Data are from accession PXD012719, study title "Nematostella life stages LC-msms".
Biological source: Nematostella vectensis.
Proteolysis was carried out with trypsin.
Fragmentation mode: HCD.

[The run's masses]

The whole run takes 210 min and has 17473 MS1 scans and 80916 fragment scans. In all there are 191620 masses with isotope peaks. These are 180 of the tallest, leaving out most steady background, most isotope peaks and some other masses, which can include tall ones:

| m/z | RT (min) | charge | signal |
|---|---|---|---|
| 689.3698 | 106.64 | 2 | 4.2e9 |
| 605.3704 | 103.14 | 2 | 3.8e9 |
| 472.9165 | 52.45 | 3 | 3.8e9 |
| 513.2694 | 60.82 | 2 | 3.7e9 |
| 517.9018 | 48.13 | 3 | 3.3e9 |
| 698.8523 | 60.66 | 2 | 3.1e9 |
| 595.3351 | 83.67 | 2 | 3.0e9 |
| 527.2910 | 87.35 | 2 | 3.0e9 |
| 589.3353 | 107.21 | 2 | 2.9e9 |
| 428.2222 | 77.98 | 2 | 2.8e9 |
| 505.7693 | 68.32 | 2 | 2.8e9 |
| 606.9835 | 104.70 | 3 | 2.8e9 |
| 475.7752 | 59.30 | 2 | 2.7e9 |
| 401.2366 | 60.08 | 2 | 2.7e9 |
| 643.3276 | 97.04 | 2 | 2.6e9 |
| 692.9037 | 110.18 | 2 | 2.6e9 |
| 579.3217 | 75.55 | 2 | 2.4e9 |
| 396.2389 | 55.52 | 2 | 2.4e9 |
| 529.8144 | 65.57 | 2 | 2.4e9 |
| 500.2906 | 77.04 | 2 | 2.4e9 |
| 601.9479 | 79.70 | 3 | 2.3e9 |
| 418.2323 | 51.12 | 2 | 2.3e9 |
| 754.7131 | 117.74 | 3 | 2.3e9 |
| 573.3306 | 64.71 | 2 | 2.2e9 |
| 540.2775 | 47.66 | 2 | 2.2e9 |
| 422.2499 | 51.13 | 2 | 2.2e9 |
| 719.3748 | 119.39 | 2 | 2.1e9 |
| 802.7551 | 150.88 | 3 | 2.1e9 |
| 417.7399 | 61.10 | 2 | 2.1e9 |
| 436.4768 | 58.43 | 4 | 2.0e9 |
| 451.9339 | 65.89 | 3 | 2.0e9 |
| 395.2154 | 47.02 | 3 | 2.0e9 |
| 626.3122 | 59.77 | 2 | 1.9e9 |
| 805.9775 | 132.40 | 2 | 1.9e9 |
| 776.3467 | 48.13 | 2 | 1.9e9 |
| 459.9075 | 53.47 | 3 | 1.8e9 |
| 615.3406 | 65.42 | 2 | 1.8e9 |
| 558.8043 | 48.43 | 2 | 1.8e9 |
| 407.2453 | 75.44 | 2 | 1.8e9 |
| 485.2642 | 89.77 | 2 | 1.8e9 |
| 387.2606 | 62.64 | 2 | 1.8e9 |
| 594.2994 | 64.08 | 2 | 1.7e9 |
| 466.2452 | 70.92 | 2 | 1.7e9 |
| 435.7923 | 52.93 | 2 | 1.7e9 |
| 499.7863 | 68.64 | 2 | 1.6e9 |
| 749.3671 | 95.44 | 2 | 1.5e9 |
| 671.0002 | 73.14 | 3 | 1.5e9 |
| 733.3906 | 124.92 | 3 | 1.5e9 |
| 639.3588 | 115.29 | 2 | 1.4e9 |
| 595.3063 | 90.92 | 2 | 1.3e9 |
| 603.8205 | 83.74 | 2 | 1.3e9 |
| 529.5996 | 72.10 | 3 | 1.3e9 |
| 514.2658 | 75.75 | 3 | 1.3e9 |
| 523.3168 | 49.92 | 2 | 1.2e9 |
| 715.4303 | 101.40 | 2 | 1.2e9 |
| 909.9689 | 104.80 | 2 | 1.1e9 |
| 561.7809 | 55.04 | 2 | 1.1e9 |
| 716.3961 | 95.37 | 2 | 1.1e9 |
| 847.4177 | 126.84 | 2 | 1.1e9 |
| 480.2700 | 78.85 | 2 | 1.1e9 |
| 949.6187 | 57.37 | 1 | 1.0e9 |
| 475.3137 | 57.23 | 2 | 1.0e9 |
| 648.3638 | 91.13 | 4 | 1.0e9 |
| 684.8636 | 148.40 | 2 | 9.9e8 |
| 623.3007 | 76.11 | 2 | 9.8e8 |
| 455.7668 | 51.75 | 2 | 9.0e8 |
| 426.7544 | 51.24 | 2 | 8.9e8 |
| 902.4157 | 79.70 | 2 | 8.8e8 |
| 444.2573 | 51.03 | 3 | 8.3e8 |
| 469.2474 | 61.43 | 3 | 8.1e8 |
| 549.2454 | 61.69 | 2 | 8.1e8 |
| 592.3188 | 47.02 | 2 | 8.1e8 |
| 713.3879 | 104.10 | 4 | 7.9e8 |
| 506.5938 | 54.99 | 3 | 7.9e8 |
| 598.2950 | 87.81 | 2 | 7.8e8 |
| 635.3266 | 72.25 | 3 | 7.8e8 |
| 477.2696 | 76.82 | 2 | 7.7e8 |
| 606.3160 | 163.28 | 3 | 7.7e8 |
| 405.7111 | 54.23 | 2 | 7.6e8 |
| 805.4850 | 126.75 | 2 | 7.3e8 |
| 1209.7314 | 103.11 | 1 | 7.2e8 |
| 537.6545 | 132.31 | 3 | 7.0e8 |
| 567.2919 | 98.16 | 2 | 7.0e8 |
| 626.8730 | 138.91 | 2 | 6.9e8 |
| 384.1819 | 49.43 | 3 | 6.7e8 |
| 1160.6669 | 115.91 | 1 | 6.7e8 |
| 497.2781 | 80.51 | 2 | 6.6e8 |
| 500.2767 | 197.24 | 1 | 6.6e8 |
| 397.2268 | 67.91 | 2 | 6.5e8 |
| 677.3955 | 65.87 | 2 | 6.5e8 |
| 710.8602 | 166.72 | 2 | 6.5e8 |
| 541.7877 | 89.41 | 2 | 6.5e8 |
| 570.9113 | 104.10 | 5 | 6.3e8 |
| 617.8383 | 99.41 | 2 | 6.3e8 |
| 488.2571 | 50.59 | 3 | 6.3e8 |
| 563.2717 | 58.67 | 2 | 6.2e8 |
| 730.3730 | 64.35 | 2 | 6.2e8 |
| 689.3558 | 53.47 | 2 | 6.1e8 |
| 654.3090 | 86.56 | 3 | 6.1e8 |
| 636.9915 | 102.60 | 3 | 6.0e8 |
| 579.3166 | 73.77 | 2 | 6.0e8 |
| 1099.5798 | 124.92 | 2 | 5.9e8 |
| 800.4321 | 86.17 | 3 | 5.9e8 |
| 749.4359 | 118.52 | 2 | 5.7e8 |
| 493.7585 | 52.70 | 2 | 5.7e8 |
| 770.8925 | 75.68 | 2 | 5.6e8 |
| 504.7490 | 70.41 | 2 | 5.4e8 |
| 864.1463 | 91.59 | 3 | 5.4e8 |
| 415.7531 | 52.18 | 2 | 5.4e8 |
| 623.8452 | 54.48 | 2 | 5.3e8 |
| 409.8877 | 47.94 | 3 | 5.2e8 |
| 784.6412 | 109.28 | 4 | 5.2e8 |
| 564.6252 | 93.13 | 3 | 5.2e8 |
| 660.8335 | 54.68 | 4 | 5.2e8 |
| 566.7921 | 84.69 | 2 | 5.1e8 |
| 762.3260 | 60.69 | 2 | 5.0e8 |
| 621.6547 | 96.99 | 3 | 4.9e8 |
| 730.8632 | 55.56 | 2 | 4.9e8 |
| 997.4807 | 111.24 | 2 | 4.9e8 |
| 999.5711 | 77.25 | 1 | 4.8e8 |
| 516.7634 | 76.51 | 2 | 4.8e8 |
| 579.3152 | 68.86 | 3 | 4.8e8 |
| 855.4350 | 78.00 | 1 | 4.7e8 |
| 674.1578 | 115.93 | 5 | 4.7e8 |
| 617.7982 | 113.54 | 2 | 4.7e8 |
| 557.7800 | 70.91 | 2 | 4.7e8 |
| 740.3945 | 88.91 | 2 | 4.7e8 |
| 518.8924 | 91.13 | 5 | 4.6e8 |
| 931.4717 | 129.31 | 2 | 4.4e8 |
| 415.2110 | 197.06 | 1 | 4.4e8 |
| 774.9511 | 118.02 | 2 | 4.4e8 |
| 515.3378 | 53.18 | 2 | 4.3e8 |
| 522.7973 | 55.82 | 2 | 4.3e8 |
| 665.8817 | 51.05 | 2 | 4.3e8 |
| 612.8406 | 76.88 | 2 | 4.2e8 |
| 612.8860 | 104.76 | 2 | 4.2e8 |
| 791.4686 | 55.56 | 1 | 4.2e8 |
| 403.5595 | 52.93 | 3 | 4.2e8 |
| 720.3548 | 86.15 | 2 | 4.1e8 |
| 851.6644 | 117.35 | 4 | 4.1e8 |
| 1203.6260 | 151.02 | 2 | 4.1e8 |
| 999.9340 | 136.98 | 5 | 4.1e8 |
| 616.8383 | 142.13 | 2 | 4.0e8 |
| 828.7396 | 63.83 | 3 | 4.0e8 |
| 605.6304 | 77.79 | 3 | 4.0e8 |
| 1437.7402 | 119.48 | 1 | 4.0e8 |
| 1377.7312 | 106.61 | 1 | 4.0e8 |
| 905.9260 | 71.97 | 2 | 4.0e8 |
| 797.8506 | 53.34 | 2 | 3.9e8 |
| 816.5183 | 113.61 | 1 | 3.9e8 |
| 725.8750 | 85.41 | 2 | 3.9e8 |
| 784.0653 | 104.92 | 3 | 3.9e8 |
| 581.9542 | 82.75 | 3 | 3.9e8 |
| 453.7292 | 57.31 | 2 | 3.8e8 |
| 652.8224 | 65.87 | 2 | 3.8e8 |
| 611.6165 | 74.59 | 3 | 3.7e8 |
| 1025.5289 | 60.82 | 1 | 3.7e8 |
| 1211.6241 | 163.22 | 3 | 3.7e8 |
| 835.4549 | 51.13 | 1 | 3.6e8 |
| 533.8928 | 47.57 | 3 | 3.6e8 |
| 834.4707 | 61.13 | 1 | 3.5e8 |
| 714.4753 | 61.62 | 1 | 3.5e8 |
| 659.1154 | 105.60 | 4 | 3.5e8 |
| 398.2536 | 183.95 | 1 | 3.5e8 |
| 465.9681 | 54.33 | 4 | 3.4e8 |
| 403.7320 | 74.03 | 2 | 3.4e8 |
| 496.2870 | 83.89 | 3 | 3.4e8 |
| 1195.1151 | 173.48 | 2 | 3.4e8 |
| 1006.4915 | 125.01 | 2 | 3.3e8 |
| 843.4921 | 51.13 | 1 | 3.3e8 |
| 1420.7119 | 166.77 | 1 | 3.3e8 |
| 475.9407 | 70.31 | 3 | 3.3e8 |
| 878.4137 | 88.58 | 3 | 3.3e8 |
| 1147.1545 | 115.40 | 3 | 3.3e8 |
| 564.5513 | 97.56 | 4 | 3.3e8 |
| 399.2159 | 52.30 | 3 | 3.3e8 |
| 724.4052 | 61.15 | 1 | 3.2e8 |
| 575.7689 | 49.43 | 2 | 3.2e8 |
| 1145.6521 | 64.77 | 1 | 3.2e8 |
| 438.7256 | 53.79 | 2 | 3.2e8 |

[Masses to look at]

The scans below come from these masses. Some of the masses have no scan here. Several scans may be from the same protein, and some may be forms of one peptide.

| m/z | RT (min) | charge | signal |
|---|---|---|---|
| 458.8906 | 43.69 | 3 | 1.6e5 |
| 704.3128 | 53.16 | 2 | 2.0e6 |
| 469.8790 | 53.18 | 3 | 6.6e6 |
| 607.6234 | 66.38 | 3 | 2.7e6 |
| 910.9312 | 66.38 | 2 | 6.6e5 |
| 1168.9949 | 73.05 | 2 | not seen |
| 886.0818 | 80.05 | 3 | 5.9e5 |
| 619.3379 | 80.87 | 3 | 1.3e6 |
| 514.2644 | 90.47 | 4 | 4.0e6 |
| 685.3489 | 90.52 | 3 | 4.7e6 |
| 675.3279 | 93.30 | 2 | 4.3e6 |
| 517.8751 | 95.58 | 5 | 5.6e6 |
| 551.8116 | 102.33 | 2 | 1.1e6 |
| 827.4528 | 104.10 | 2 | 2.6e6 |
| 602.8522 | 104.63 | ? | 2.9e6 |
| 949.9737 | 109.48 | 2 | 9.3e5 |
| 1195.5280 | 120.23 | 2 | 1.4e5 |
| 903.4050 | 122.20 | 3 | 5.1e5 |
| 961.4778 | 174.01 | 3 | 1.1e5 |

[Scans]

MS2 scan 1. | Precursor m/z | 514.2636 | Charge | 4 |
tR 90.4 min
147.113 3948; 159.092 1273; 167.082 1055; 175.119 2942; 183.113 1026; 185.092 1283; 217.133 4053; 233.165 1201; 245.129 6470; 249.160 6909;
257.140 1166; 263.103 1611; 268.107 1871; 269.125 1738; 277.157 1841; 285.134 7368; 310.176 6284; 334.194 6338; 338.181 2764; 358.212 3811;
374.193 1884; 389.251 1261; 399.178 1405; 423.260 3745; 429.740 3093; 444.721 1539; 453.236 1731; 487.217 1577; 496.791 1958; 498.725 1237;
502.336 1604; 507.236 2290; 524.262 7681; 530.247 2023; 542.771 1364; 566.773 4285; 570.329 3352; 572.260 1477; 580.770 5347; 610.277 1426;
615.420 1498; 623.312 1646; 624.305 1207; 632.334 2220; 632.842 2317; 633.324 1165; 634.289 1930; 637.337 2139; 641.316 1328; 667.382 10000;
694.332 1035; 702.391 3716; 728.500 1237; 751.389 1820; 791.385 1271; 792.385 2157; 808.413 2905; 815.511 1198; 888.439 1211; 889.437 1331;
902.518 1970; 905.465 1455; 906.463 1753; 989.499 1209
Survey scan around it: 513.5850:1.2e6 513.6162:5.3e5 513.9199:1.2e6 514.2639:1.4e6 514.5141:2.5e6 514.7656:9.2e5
Fragment assignments:
| m/z | ion |
|---|---|
| 147.113 | y1+ |
| 310.176 | y2+ |
| 423.260 | y3+ |
| 570.329 | y4+ |
| 667.382 | y5+ |
| 334.194 | y5++ |
| 285.134 | b2+ |
| 399.178 | b3+ |
| 641.316 | b5+ |
| 507.236 | b9++ |
| 580.770 | b10++ |
| 694.332 | b12++ |
| 277.157 | y4-NH3++ |
| 498.725 | b9-NH3++ |
| 572.260 | b10-NH3++ |
| 257.140 | a2+ |
| 358.212 | int. PFI |
Sequence: FHNNKPSMGFLNPFIYK
Posterior probability: 99%
Protein: Tripeptidyl-peptidase 1 (NEMVEDRAFT_v1g242624, A7S3J9)

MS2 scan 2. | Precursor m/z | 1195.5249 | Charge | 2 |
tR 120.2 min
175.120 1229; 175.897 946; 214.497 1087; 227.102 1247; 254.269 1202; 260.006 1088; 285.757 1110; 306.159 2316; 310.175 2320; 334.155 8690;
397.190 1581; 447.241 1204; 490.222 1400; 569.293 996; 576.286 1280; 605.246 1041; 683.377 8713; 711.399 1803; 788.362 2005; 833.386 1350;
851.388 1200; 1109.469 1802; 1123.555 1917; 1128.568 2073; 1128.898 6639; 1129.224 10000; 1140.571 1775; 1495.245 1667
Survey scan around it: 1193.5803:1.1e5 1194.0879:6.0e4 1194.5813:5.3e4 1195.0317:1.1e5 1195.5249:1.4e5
Fragment assignments:
| m/z | ion |
|---|---|
| 310.175 | y2+ |
| 683.377 | y5+ |
| 334.155 | b2+ |
| 447.241 | b3+ |
| 576.286 | b4+ |
| 833.386 | b6+ |
| 569.293 | y4-NH3+ |
| 306.159 | a2+ |
Sequence: FWIEQEC(cam)FYQC(cam)DPYIYK with an M+1 precursor
Posterior probability: 90%
Protein: Folate receptor-like domain-containing protein (NEMVEDRAFT_v1g96929, A7RXK6)

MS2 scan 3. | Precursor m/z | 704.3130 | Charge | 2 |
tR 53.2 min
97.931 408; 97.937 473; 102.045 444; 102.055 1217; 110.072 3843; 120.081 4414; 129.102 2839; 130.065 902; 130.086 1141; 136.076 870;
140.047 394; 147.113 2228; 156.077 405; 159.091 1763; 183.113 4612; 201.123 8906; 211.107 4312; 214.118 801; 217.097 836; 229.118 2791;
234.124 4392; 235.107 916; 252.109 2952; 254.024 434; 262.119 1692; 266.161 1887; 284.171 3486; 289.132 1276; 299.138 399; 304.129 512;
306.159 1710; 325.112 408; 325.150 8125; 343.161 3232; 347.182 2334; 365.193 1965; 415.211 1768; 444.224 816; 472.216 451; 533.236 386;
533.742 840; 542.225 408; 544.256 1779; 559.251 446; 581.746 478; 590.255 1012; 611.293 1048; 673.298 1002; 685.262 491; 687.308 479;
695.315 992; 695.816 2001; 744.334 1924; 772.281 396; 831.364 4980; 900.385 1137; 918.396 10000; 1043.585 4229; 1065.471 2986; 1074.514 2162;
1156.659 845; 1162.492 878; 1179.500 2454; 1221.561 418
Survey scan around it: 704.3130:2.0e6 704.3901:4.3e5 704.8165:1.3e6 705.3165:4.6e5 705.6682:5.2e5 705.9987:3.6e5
Fragment assignments:
| m/z | ion |
|---|---|
| 147.113 | y1+ |
| 284.171 | y2+ |
| 415.211 | y3+ |
| 544.256 | y4+ |
| 673.298 | y5+ |
| 744.334 | y6+ |
| 831.364 | y7+ |
| 918.396 | y8+ |
| 1065.471 | y9+ |
| 533.236 | y9++ |
| 1179.500 | y10+ |
| 590.255 | y10++ |
| 229.118 | b2+ |
| 343.161 | b3+ |
| 129.102 | y1-H2O+ |
| 130.086 | y1-NH3+ |
| 266.161 | y2-H2O+ |
| 900.385 | y8-H2O+ |
| 581.746 | y10-NH3++ |
| 211.107 | b2-H2O+ |
| 325.150 | b3-H2O+ |
| 472.216 | b4-H2O+ |
| 559.251 | b5-H2O+ |
| 102.055 | a1+ |
| 201.123 | a2+ |
| 695.315 | precursor-H2O++ |
| 214.118 | int. VN |
| 217.097 | int. FS-H2O |
| 234.124 | int. NF-CO |
| 235.107 | int. FS |
| 262.119 | int. NF |
| 110.072 | Imm-H |
| 120.081 | Imm-F |
Sequence: EVNFSSAEEMHK
Posterior probability: 99%
Protein: Phosphodiesterase delta-like protein (NEMVEDRAFT_v1g189274, A7SFK7)

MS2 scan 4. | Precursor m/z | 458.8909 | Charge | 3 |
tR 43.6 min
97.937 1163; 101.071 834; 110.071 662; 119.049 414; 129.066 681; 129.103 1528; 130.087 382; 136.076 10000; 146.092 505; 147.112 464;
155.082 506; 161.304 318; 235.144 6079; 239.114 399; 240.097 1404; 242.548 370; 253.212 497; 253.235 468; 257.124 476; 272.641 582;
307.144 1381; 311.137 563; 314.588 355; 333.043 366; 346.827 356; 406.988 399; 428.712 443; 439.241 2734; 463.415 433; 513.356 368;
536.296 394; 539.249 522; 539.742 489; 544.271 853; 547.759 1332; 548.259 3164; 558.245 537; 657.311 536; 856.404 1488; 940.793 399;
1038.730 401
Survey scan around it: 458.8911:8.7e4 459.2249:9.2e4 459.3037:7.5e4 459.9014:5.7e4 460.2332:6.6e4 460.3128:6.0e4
Fragment assignments:
| m/z | ion |
|---|---|
| 147.112 | y1+ |
| 307.144 | y2+ |
| 558.245 | y4+ |
| 657.311 | y5+ |
| 856.404 | y7+ |
| 428.712 | y7++ |
| 129.103 | y1-H2O+ |
| 130.087 | y1-NH3+ |
| 548.259 | y9-NH3++ |
| 235.144 | a2+ |
| 257.124 | int. QQ |
| 101.071 | Imm-Q |
| 110.071 | Imm-H |
| 136.076 | Imm-Y |
Sequence: YVQQAQVNHC(cam)K
Posterior probability: 99%
Protein: NADH dehydrogenase [ubiquinone] iron-sulfur protein 3, mitochondrial (NEMVEDRAFT_v1g25207, A7SGV0)

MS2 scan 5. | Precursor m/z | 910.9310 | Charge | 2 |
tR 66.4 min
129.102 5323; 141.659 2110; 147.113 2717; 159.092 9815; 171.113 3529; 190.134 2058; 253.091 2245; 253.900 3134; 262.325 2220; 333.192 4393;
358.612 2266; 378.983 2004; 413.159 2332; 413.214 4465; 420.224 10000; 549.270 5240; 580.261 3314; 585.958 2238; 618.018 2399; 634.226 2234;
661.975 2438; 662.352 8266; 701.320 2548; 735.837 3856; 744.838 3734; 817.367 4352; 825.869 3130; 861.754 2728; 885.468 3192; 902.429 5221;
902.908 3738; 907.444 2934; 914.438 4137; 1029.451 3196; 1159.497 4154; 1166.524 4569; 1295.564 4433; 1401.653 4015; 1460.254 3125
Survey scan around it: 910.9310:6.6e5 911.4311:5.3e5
Fragment assignments:
| m/z | ion |
|---|---|
| 147.113 | y1+ |
| 333.192 | y2+ |
| 420.224 | y3+ |
| 549.270 | y4+ |
| 662.352 | y5+ |
| 914.438 | y7+ |
| 1029.451 | y8+ |
| 1166.524 | y9+ |
| 1295.564 | y10+ |
| 825.869 | y13++ |
| 171.113 | b2+ |
| 413.214 | b4+ |
| 1159.497 | b10+ |
| 580.261 | b10++ |
| 1401.653 | b12+ |
| 701.320 | b12++ |
| 744.838 | b13++ |
| 129.102 | y1-H2O+ |
| 817.367 | y13-NH3++ |
| 735.837 | b13-H2O++ |
| 902.429 | precursor-NH3++ |
| 253.091 | int. HD |
| 159.092 | Imm-W |
Sequence: GLQNIEHDHDIESWK
Posterior probability: 99%
Protein: Tripeptidyl-peptidase 1 (NEMVEDRAFT_v1g242624, A7S3J9)

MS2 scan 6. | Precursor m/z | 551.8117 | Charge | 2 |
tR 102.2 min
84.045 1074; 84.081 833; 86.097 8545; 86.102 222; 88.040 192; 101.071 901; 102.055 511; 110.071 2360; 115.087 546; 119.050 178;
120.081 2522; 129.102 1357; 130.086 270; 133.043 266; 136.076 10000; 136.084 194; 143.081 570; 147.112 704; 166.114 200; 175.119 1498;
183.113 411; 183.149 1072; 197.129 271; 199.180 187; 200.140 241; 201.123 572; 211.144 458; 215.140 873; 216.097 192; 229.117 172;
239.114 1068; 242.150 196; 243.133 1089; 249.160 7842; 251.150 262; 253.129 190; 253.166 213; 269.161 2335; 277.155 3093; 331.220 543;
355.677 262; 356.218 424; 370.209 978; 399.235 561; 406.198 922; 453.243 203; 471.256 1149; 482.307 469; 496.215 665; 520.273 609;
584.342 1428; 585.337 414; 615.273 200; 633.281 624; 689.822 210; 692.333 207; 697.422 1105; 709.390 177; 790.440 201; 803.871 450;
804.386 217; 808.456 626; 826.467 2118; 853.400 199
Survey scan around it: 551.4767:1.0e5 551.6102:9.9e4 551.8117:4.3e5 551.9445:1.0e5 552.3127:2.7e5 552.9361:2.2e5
Fragment assignments:
| m/z | ion |
|---|---|
| 269.161 | y2+ |
| 370.209 | y3+ |
| 471.256 | y4+ |
| 584.342 | y5+ |
| 697.422 | y6+ |
| 826.467 | y7+ |
| 277.155 | b2+ |
| 406.198 | b3+ |
| 251.150 | y2-H2O+ |
| 453.243 | y4-H2O+ |
| 808.456 | y7-H2O+ |
| 249.160 | a2+ |
| 197.129 | int. IT-H2O |
| 215.140 | int. IT |
| 239.114 | int. TH |
| 243.133 | int. LE |
| 356.218 | int. LEI |
| 84.045 | Imm-E-H2O |
| 86.097 | Imm-L/I |
| 102.055 | Imm-E |
| 110.071 | Imm-H |
| 136.076 | Imm-Y |
Sequence: YLEIITTHL
Posterior probability: 99%
Protein: Beta-hexosaminidase (NEMVEDRAFT_v1g248668, A7T3N0)

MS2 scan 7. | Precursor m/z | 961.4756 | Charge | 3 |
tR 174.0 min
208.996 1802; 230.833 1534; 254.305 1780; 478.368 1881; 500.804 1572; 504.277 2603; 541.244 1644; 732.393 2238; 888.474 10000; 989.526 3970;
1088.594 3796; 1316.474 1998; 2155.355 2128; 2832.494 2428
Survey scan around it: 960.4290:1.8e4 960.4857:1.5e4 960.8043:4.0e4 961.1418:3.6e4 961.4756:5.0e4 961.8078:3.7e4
Fragment assignments:
| m/z | ion |
|---|---|
| 504.277 | y4+ |
| 732.393 | y6+ |
| 888.474 | y8+ |
| 989.526 | y9+ |
| 1088.594 | y10+ |
Sequence: EIPQGAENC(cam)FEGLTFVVTGVLDSIER with an M+2 precursor
Posterior probability: 55%
Other candidates: something unlisted 45%
Protein: Replication factor C subunit 1 (NEMVEDRAFT_v1g132328, A7SUL3), if the peptide is right

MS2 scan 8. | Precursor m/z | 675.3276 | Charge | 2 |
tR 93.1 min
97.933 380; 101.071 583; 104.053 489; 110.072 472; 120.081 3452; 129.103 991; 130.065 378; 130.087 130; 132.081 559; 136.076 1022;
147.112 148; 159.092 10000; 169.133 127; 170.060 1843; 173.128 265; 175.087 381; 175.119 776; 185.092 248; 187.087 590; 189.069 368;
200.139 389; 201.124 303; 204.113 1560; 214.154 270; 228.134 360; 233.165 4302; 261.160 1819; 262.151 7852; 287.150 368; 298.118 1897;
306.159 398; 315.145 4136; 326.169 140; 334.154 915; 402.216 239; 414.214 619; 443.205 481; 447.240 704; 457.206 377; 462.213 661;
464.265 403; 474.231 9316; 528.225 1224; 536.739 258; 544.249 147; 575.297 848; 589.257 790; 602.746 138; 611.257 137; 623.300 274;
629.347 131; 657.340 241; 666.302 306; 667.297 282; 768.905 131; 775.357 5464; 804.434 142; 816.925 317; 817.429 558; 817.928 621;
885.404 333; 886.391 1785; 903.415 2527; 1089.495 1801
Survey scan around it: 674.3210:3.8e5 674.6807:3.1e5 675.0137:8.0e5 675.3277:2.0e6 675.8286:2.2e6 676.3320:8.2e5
Fragment assignments:
| m/z | ion |
|---|---|
| 175.119 | y1+ |
| 262.151 | y2+ |
| 474.231 | y4+ |
| 589.257 | y5+ |
| 775.357 | y7+ |
| 903.415 | y8+ |
| 1089.495 | y9+ |
| 261.160 | b2+ |
| 447.240 | b3+ |
| 575.297 | b4+ |
| 457.206 | y4-NH3+ |
| 885.404 | y8-H2O+ |
| 886.391 | y8-NH3+ |
| 443.205 | y8-H2O++ |
| 536.739 | y9-NH3++ |
| 657.340 | b5-NH3+ |
| 233.165 | a2+ |
| 200.139 | int. QV-CO |
| 228.134 | int. QV |
| 287.150 | int. WQ-CO |
| 306.159 | int. FW-CO |
| 315.145 | int. WQ |
| 334.154 | int. FW |
| 414.214 | int. WQV |
| 462.213 | int. FWQ |
| 101.071 | Imm-Q |
| 120.081 | Imm-F |
| 159.092 | Imm-W |
Sequence: LFWQVSDPDSR
Posterior probability: 99%
Protein: Tripeptidyl-peptidase 1 (NEMVEDRAFT_v1g242624, A7S3J9)

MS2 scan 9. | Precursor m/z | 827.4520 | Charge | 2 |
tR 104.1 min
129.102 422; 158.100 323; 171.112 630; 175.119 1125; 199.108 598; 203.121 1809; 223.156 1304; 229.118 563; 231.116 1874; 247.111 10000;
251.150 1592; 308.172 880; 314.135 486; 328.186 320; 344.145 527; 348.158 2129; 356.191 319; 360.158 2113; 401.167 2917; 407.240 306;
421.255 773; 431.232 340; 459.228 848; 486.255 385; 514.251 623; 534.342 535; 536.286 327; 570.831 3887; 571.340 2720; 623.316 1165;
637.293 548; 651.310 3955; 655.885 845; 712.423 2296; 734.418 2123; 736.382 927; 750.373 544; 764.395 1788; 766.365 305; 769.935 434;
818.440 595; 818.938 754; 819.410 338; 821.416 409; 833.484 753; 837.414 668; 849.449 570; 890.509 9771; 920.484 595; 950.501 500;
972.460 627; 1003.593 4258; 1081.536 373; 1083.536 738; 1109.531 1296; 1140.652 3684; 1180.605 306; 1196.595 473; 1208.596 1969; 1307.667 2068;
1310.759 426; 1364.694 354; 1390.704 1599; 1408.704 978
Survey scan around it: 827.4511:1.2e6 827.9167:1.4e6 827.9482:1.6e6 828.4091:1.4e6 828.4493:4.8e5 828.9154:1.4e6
Fragment assignments:
| m/z | ion |
|---|---|
| 175.119 | y1+ |
| 734.418 | y6+ |
| 833.484 | y7+ |
| 890.509 | y8+ |
| 1003.593 | y9+ |
| 1140.652 | y10+ |
| 570.831 | y10++ |
| 1310.759 | y12+ |
| 655.885 | y12++ |
| 712.423 | y13++ |
| 769.935 | y14++ |
| 344.145 | b3+ |
| 401.167 | b4+ |
| 514.251 | b5+ |
| 651.310 | b6+ |
| 764.395 | b7+ |
| 821.416 | b8+ |
| 920.484 | b9+ |
| 1180.605 | b11+ |
| 486.255 | a5+ |
| 623.316 | a6+ |
| 818.440 | precursor-H2O++ |
| 818.938 | precursor-NH3++ |
| 171.112 | int. IG |
| 223.156 | int. IH-CO |
| 229.118 | int. DI |
| 251.150 | int. IH |
| 308.172 | int. GIH |
| 348.158 | int. YPS |
| 407.240 | int. HIGV |
| 421.255 | int. IGIH |
Sequence: DDIGIHIGVYPSVLR
Posterior probability: 99%
Protein: Tripeptidyl-peptidase 1 (NEMVEDRAFT_v1g242624, A7S3J9)

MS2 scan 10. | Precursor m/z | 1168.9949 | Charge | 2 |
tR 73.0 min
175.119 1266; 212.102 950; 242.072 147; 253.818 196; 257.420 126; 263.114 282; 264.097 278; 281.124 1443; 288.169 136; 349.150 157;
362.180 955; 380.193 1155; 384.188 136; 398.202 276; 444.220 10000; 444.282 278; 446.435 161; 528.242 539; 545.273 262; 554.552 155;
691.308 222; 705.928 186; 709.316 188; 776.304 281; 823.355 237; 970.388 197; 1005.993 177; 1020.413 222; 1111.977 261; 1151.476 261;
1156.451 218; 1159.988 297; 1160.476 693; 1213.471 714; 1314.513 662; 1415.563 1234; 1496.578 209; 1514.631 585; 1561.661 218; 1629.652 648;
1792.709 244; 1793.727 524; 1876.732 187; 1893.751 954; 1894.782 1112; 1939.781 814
Fragment assignments:
| m/z | ion |
|---|---|
| 175.119 | y1+ |
| 444.220 | y4+ |
| 776.304 | y7+ |
| 1156.451 | y10+ |
| 1213.471 | y11+ |
| 1314.513 | y12+ |
| 1415.563 | y13+ |
| 1514.631 | y14+ |
| 1629.652 | y15+ |
| 1792.709 | y16+ |
| 1939.781 | y17+ |
| 970.388 | y17++ |
| 1111.977 | y20++ |
| 212.102 | b2+ |
| 398.202 | b4+ |
| 545.273 | b5+ |
| 823.355 | b7+ |
| 1893.751 | b17+ |
| 281.124 | b3-H2O+ |
| 380.193 | b4-H2O+ |
| 528.242 | b5-NH3+ |
| 691.308 | b6-NH3+ |
| 1876.732 | b17-NH3+ |
| 1159.988 | precursor-H2O++ |
| 1160.476 | precursor-NH3++ |
| 709.316 | int. PSVFYD |
Sequence: NPSVFYDVTTGHNEGC(cam)DPGDR
Posterior probability: 99%
Protein: Tripeptidyl-peptidase 1 (NEMVEDRAFT_v1g242624, A7S3J9)

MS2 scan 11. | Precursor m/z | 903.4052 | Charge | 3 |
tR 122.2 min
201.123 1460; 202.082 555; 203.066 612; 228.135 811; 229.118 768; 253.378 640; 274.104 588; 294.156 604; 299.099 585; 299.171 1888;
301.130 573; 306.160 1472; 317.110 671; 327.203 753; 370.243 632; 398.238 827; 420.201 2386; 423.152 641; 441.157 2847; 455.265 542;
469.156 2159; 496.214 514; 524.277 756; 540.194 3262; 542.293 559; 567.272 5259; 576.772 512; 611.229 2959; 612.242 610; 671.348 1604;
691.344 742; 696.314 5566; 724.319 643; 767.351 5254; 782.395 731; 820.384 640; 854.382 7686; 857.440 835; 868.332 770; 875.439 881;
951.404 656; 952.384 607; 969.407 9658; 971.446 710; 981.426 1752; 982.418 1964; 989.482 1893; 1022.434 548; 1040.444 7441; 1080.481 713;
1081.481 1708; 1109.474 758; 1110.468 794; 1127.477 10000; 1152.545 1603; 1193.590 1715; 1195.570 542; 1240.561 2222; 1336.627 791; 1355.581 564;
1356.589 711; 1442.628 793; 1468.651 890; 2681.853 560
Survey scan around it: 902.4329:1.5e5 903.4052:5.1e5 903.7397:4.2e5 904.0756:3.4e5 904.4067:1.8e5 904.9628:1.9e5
Fragment assignments:
| m/z | ion |
|---|---|
| 306.160 | y2+ |
| 420.201 | y3+ |
| 567.272 | y4+ |
| 696.314 | y5+ |
| 767.351 | y6+ |
| 854.382 | y7+ |
| 969.407 | y8+ |
| 1040.444 | y9+ |
| 1127.477 | y10+ |
| 1240.561 | y11+ |
| 1355.581 | y12+ |
| 1442.628 | y13+ |
| 327.203 | b4+ |
| 398.238 | b5+ |
| 455.265 | b6+ |
| 542.293 | b7+ |
| 875.439 | b9+ |
| 989.482 | b10+ |
| 1152.545 | b11+ |
| 1468.651 | b14+ |
| 951.404 | y8-H2O+ |
| 952.384 | y8-NH3+ |
| 1022.434 | y9-H2O+ |
| 1109.474 | y10-H2O+ |
| 524.277 | b7-H2O+ |
| 671.348 | b8-H2O+ |
| 857.440 | b9-H2O+ |
| 370.243 | a5+ |
| 201.123 | int. LS |
| 202.082 | int. NS |
| 203.066 | int. SD |
| 228.135 | int. VGA |
| 229.118 | int. DL |
| 274.104 | int. SAD |
| 299.099 | int. NSD-H2O |
| 301.130 | int. WN |
| 317.110 | int. NSD |
| 1356.589 | y12+ M+1 |
Sequence: AVVGAGSFWNYNSDLSADSAEFNMR
Posterior probability: 99%
Protein: Beta-hexosaminidase (NEMVEDRAFT_v1g248668, A7T3N0)

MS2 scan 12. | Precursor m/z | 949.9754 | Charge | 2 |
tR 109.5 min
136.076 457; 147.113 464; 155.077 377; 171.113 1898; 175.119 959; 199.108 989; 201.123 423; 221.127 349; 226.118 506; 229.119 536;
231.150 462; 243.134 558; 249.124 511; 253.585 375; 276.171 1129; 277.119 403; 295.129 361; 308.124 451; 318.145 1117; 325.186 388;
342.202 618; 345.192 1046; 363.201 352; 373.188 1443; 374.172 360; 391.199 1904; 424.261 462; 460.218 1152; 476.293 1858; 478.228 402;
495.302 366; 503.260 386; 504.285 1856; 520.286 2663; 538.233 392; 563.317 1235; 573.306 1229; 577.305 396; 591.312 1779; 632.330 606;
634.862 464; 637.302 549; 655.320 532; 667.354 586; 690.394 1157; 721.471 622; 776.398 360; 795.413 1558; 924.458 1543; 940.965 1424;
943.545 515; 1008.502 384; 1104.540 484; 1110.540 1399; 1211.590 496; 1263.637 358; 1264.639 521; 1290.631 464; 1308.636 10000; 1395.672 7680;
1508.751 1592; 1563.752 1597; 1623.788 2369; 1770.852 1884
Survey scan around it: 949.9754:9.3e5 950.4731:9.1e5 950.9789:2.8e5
Fragment assignments:
| m/z | ion |
|---|---|
| 175.119 | y1+ |
| 520.286 | y4+ |
| 667.354 | y5+ |
| 795.413 | y6+ |
| 924.458 | y7+ |
| 1110.540 | y8+ |
| 1211.590 | y9+ |
| 1308.636 | y10+ |
| 1395.672 | y11+ |
| 1508.751 | y12+ |
| 1623.788 | y13+ |
| 1770.852 | y14+ |
| 276.171 | b2+ |
| 391.199 | b3+ |
| 504.285 | b4+ |
| 591.312 | b5+ |
| 1104.540 | b9+ |
| 503.260 | y4-NH3+ |
| 1290.631 | y10-H2O+ |
| 373.188 | b3-H2O+ |
| 374.172 | b3-NH3+ |
| 573.306 | b5-H2O+ |
| 363.201 | a3+ |
| 563.317 | a5+ |
| 940.965 | precursor-H2O++ |
| 171.113 | int. PT-CO |
| 199.108 | int. PT |
| 201.123 | int. IS |
| 221.127 | int. TF-CO |
| 229.119 | int. DI |
| 249.124 | int. TF |
Sequence: KFDISPTWEQFPTFR
Posterior probability: 99%
Protein: NADH dehydrogenase [ubiquinone] iron-sulfur protein 3, mitochondrial (NEMVEDRAFT_v1g25207, A7SGV0)

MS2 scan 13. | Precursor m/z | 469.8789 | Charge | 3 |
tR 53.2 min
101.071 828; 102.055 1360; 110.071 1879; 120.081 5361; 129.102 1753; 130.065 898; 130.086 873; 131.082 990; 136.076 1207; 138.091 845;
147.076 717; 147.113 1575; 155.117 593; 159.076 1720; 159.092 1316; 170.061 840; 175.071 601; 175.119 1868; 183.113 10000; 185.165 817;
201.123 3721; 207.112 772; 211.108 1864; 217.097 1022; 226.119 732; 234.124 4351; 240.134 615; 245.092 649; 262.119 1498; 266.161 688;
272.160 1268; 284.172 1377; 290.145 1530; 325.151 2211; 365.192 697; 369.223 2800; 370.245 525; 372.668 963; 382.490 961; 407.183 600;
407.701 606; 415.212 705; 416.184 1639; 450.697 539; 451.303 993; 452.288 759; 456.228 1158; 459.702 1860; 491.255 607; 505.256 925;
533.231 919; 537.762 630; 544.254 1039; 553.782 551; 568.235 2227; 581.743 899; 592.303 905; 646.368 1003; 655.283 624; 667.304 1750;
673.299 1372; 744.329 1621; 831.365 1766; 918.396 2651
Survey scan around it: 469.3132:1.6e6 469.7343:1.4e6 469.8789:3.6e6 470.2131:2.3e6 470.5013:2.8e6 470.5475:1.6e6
Same neutral mass as scan 3, at another charge and at about the same time. Shared peaks include that scan's y2+, y3+, y4+, y5+, y6+, y7+, y8+ and y9++.
Fragment assignments:
| m/z | ion |
|---|---|
| 147.113 | y1+ |
| 284.172 | y2+ |
| 415.212 | y3+ |
| 544.254 | y4+ |
| 673.299 | y5+ |
| 744.329 | y6+ |
| 372.668 | y6++ |
| 831.365 | y7+ |
| 416.184 | y7++ |
| 918.396 | y8+ |
| 459.702 | y8++ |
| 533.231 | y9++ |
| 129.102 | y1-H2O+ |
| 130.086 | y1-NH3+ |
| 266.161 | y2-H2O+ |
| 655.283 | y5-H2O+ |
| 407.183 | y7-H2O++ |
| 450.697 | y8-H2O++ |
| 581.743 | y10-NH3++ |
| 211.108 | b2-H2O+ |
| 325.151 | b3-H2O+ |
| 102.055 | a1+ |
| 201.123 | a2+ |
| 131.082 | int. SA-CO |
| 147.076 | int. SS-CO |
| 159.076 | int. SA |
| 175.071 | int. SS |
| 234.124 | int. NF-CO |
| 262.119 | int. NF |
| 110.071 | Imm-H |
| 120.081 | Imm-F |
Sequence: EVNFSSAEEMHK
Posterior probability: 99%
Protein: Phosphodiesterase delta-like protein (NEMVEDRAFT_v1g189274, A7SFK7)

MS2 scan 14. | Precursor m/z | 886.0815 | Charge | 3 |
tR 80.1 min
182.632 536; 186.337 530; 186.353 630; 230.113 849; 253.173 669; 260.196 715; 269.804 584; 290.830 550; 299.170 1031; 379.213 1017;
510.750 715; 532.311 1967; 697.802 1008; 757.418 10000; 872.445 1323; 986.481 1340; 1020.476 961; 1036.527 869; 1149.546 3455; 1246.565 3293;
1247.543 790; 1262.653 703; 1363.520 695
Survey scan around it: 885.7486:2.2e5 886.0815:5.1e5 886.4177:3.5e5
Fragment assignments:
| m/z | ion |
|---|---|
| 260.196 | y2+ |
| 532.311 | y5+ |
| 757.418 | y7+ |
| 379.213 | y7++ |
| 872.445 | y8+ |
| 986.481 | y9+ |
| 1149.546 | y10+ |
| 1262.653 | y11+ |
| 299.170 | b3+ |
| 1247.543 | b11-H2O+ |
| 1246.565 | b22-NH3++ |
| 230.113 | int. TQ |
Sequence: GLQFC(cam)NHSGYTQLYNDPQGNTLK with an M+1 precursor
Posterior probability: 90%
Protein: Beta-hexosaminidase (NEMVEDRAFT_v1g248668, A7T3N0)

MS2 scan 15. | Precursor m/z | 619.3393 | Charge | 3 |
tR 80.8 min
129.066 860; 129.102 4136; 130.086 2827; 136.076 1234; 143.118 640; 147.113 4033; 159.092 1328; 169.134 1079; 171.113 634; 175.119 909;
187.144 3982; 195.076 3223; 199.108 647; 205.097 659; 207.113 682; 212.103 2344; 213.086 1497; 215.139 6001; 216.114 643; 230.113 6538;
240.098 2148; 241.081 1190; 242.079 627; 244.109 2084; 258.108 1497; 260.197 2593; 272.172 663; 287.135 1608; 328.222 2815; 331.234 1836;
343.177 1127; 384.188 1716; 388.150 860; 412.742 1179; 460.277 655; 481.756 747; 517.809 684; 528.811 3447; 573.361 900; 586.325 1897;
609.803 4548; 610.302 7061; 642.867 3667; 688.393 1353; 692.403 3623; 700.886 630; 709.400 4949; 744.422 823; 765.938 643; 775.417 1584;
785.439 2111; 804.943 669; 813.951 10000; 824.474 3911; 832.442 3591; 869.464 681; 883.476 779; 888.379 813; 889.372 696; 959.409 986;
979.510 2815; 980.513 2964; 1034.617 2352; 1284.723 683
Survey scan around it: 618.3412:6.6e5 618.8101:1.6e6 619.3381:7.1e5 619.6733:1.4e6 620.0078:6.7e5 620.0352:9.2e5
Fragment assignments:
| m/z | ion |
|---|---|
| 147.113 | y1+ |
| 260.197 | y2+ |
| 744.422 | y7+ |
| 528.811 | y10++ |
| 586.325 | y11++ |
| 1284.723 | y12+ |
| 642.867 | y12++ |
| 692.403 | y13++ |
| 785.439 | y14++ |
| 813.951 | y15++ |
| 230.113 | b2+ |
| 287.135 | b3+ |
| 129.102 | y1-H2O+ |
| 130.086 | y1-NH3+ |
| 804.943 | y15-H2O++ |
| 869.464 | y16-NH3++ |
| 212.103 | b2-H2O+ |
| 213.086 | b2-NH3+ |
| 343.177 | int. GWV |
| 384.188 | int. PSQA |
| 159.092 | Imm-W |
Sequence: TQGWVLDGRVPSQATLK
Posterior probability: 98%
Protein: Tripeptidyl-peptidase 1 (NEMVEDRAFT_v1g242624, A7S3J9)
Probably mixed in: QEFGSDLEALK, 2+, precursor 618.81. Ions: b2+ 258.108, y3+ 331.234, y4+ 460.277, y5+ 573.361, y7+ 775.417, y8+ 832.442, y9+ 979.510

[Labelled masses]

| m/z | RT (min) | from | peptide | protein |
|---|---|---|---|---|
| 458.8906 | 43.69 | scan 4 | YVQQAQVNHC(cam)K | NADH dehydrogenase [ubiquinone] iron-sulfur protein 3, mitochondrial (A7SGV0) |
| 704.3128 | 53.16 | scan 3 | EVNFSSAEEMHK | Phosphodiesterase delta-like protein (A7SFK7) |
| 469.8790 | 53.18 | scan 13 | EVNFSSAEEMHK | Phosphodiesterase delta-like protein (A7SFK7) |
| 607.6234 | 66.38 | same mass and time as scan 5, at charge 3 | GLQNIEHDHDIESWK | Tripeptidyl-peptidase 1 (A7S3J9) |
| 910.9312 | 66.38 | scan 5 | GLQNIEHDHDIESWK | Tripeptidyl-peptidase 1 (A7S3J9) |
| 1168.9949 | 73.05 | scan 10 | NPSVFYDVTTGHNEGC(cam)DPGDR | Tripeptidyl-peptidase 1 (A7S3J9) |
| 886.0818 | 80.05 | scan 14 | GLQFC(cam)NHSGYTQLYNDPQGNTLK with an M+1 precursor | Beta-hexosaminidase (A7T3N0) |
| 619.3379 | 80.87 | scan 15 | TQGWVLDGRVPSQATLK | Tripeptidyl-peptidase 1 (A7S3J9) |
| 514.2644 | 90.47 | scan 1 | FHNNKPSMGFLNPFIYK | Tripeptidyl-peptidase 1 (A7S3J9) |
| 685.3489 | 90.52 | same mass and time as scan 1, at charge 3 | FHNNKPSMGFLNPFIYK | Tripeptidyl-peptidase 1 (A7S3J9) |
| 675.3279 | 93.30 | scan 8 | LFWQVSDPDSR | Tripeptidyl-peptidase 1 (A7S3J9) |
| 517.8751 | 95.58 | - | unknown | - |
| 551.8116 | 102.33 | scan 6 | YLEIITTHL | Beta-hexosaminidase (A7T3N0) |
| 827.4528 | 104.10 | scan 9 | DDIGIHIGVYPSVLR | Tripeptidyl-peptidase 1 (A7S3J9) |
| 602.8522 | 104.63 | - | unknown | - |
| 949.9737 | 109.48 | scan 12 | KFDISPTWEQFPTFR | NADH dehydrogenase [ubiquinone] iron-sulfur protein 3, mitochondrial (A7SGV0) |
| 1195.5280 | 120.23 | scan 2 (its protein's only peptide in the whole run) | FWIEQEC(cam)FYQC(cam)DPYIYK with an M+1 precursor | Folate receptor-like domain-containing protein (A7RXK6) (rests on one peptide) |
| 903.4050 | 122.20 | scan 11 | AVVGAGSFWNYNSDLSADSAEFNMR | Beta-hexosaminidase (A7T3N0) |
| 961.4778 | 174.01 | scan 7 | EIPQGAENC(cam)FEGLTFVVTGVLDSIER with an M+2 precursor (uncertain) | Replication factor C subunit 1 (A7SUL3), if the peptide is right |

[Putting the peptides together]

- Scans 1, 5, 8, 9, 10 and 15: 6 peptides of Tripeptidyl-peptidase 1 (NEMVEDRAFT_v1g242624, A7S3J9). These scans cover residues 28-59, 75-85, 216-230 and 511-548 of its 576 residues.
- Scans 4 and 12: 2 peptides of NADH dehydrogenase [ubiquinone] iron-sulfur protein 3, mitochondrial (NEMVEDRAFT_v1g25207, A7SGV0). These scans cover residues 15-25 and 175-189 of its 193 residues.
- Scans 6, 11 and 14: 3 peptides of Beta-hexosaminidase (NEMVEDRAFT_v1g248668, A7T3N0). These scans cover residues 72-80, 266-288 and 467-491 of its 525 residues.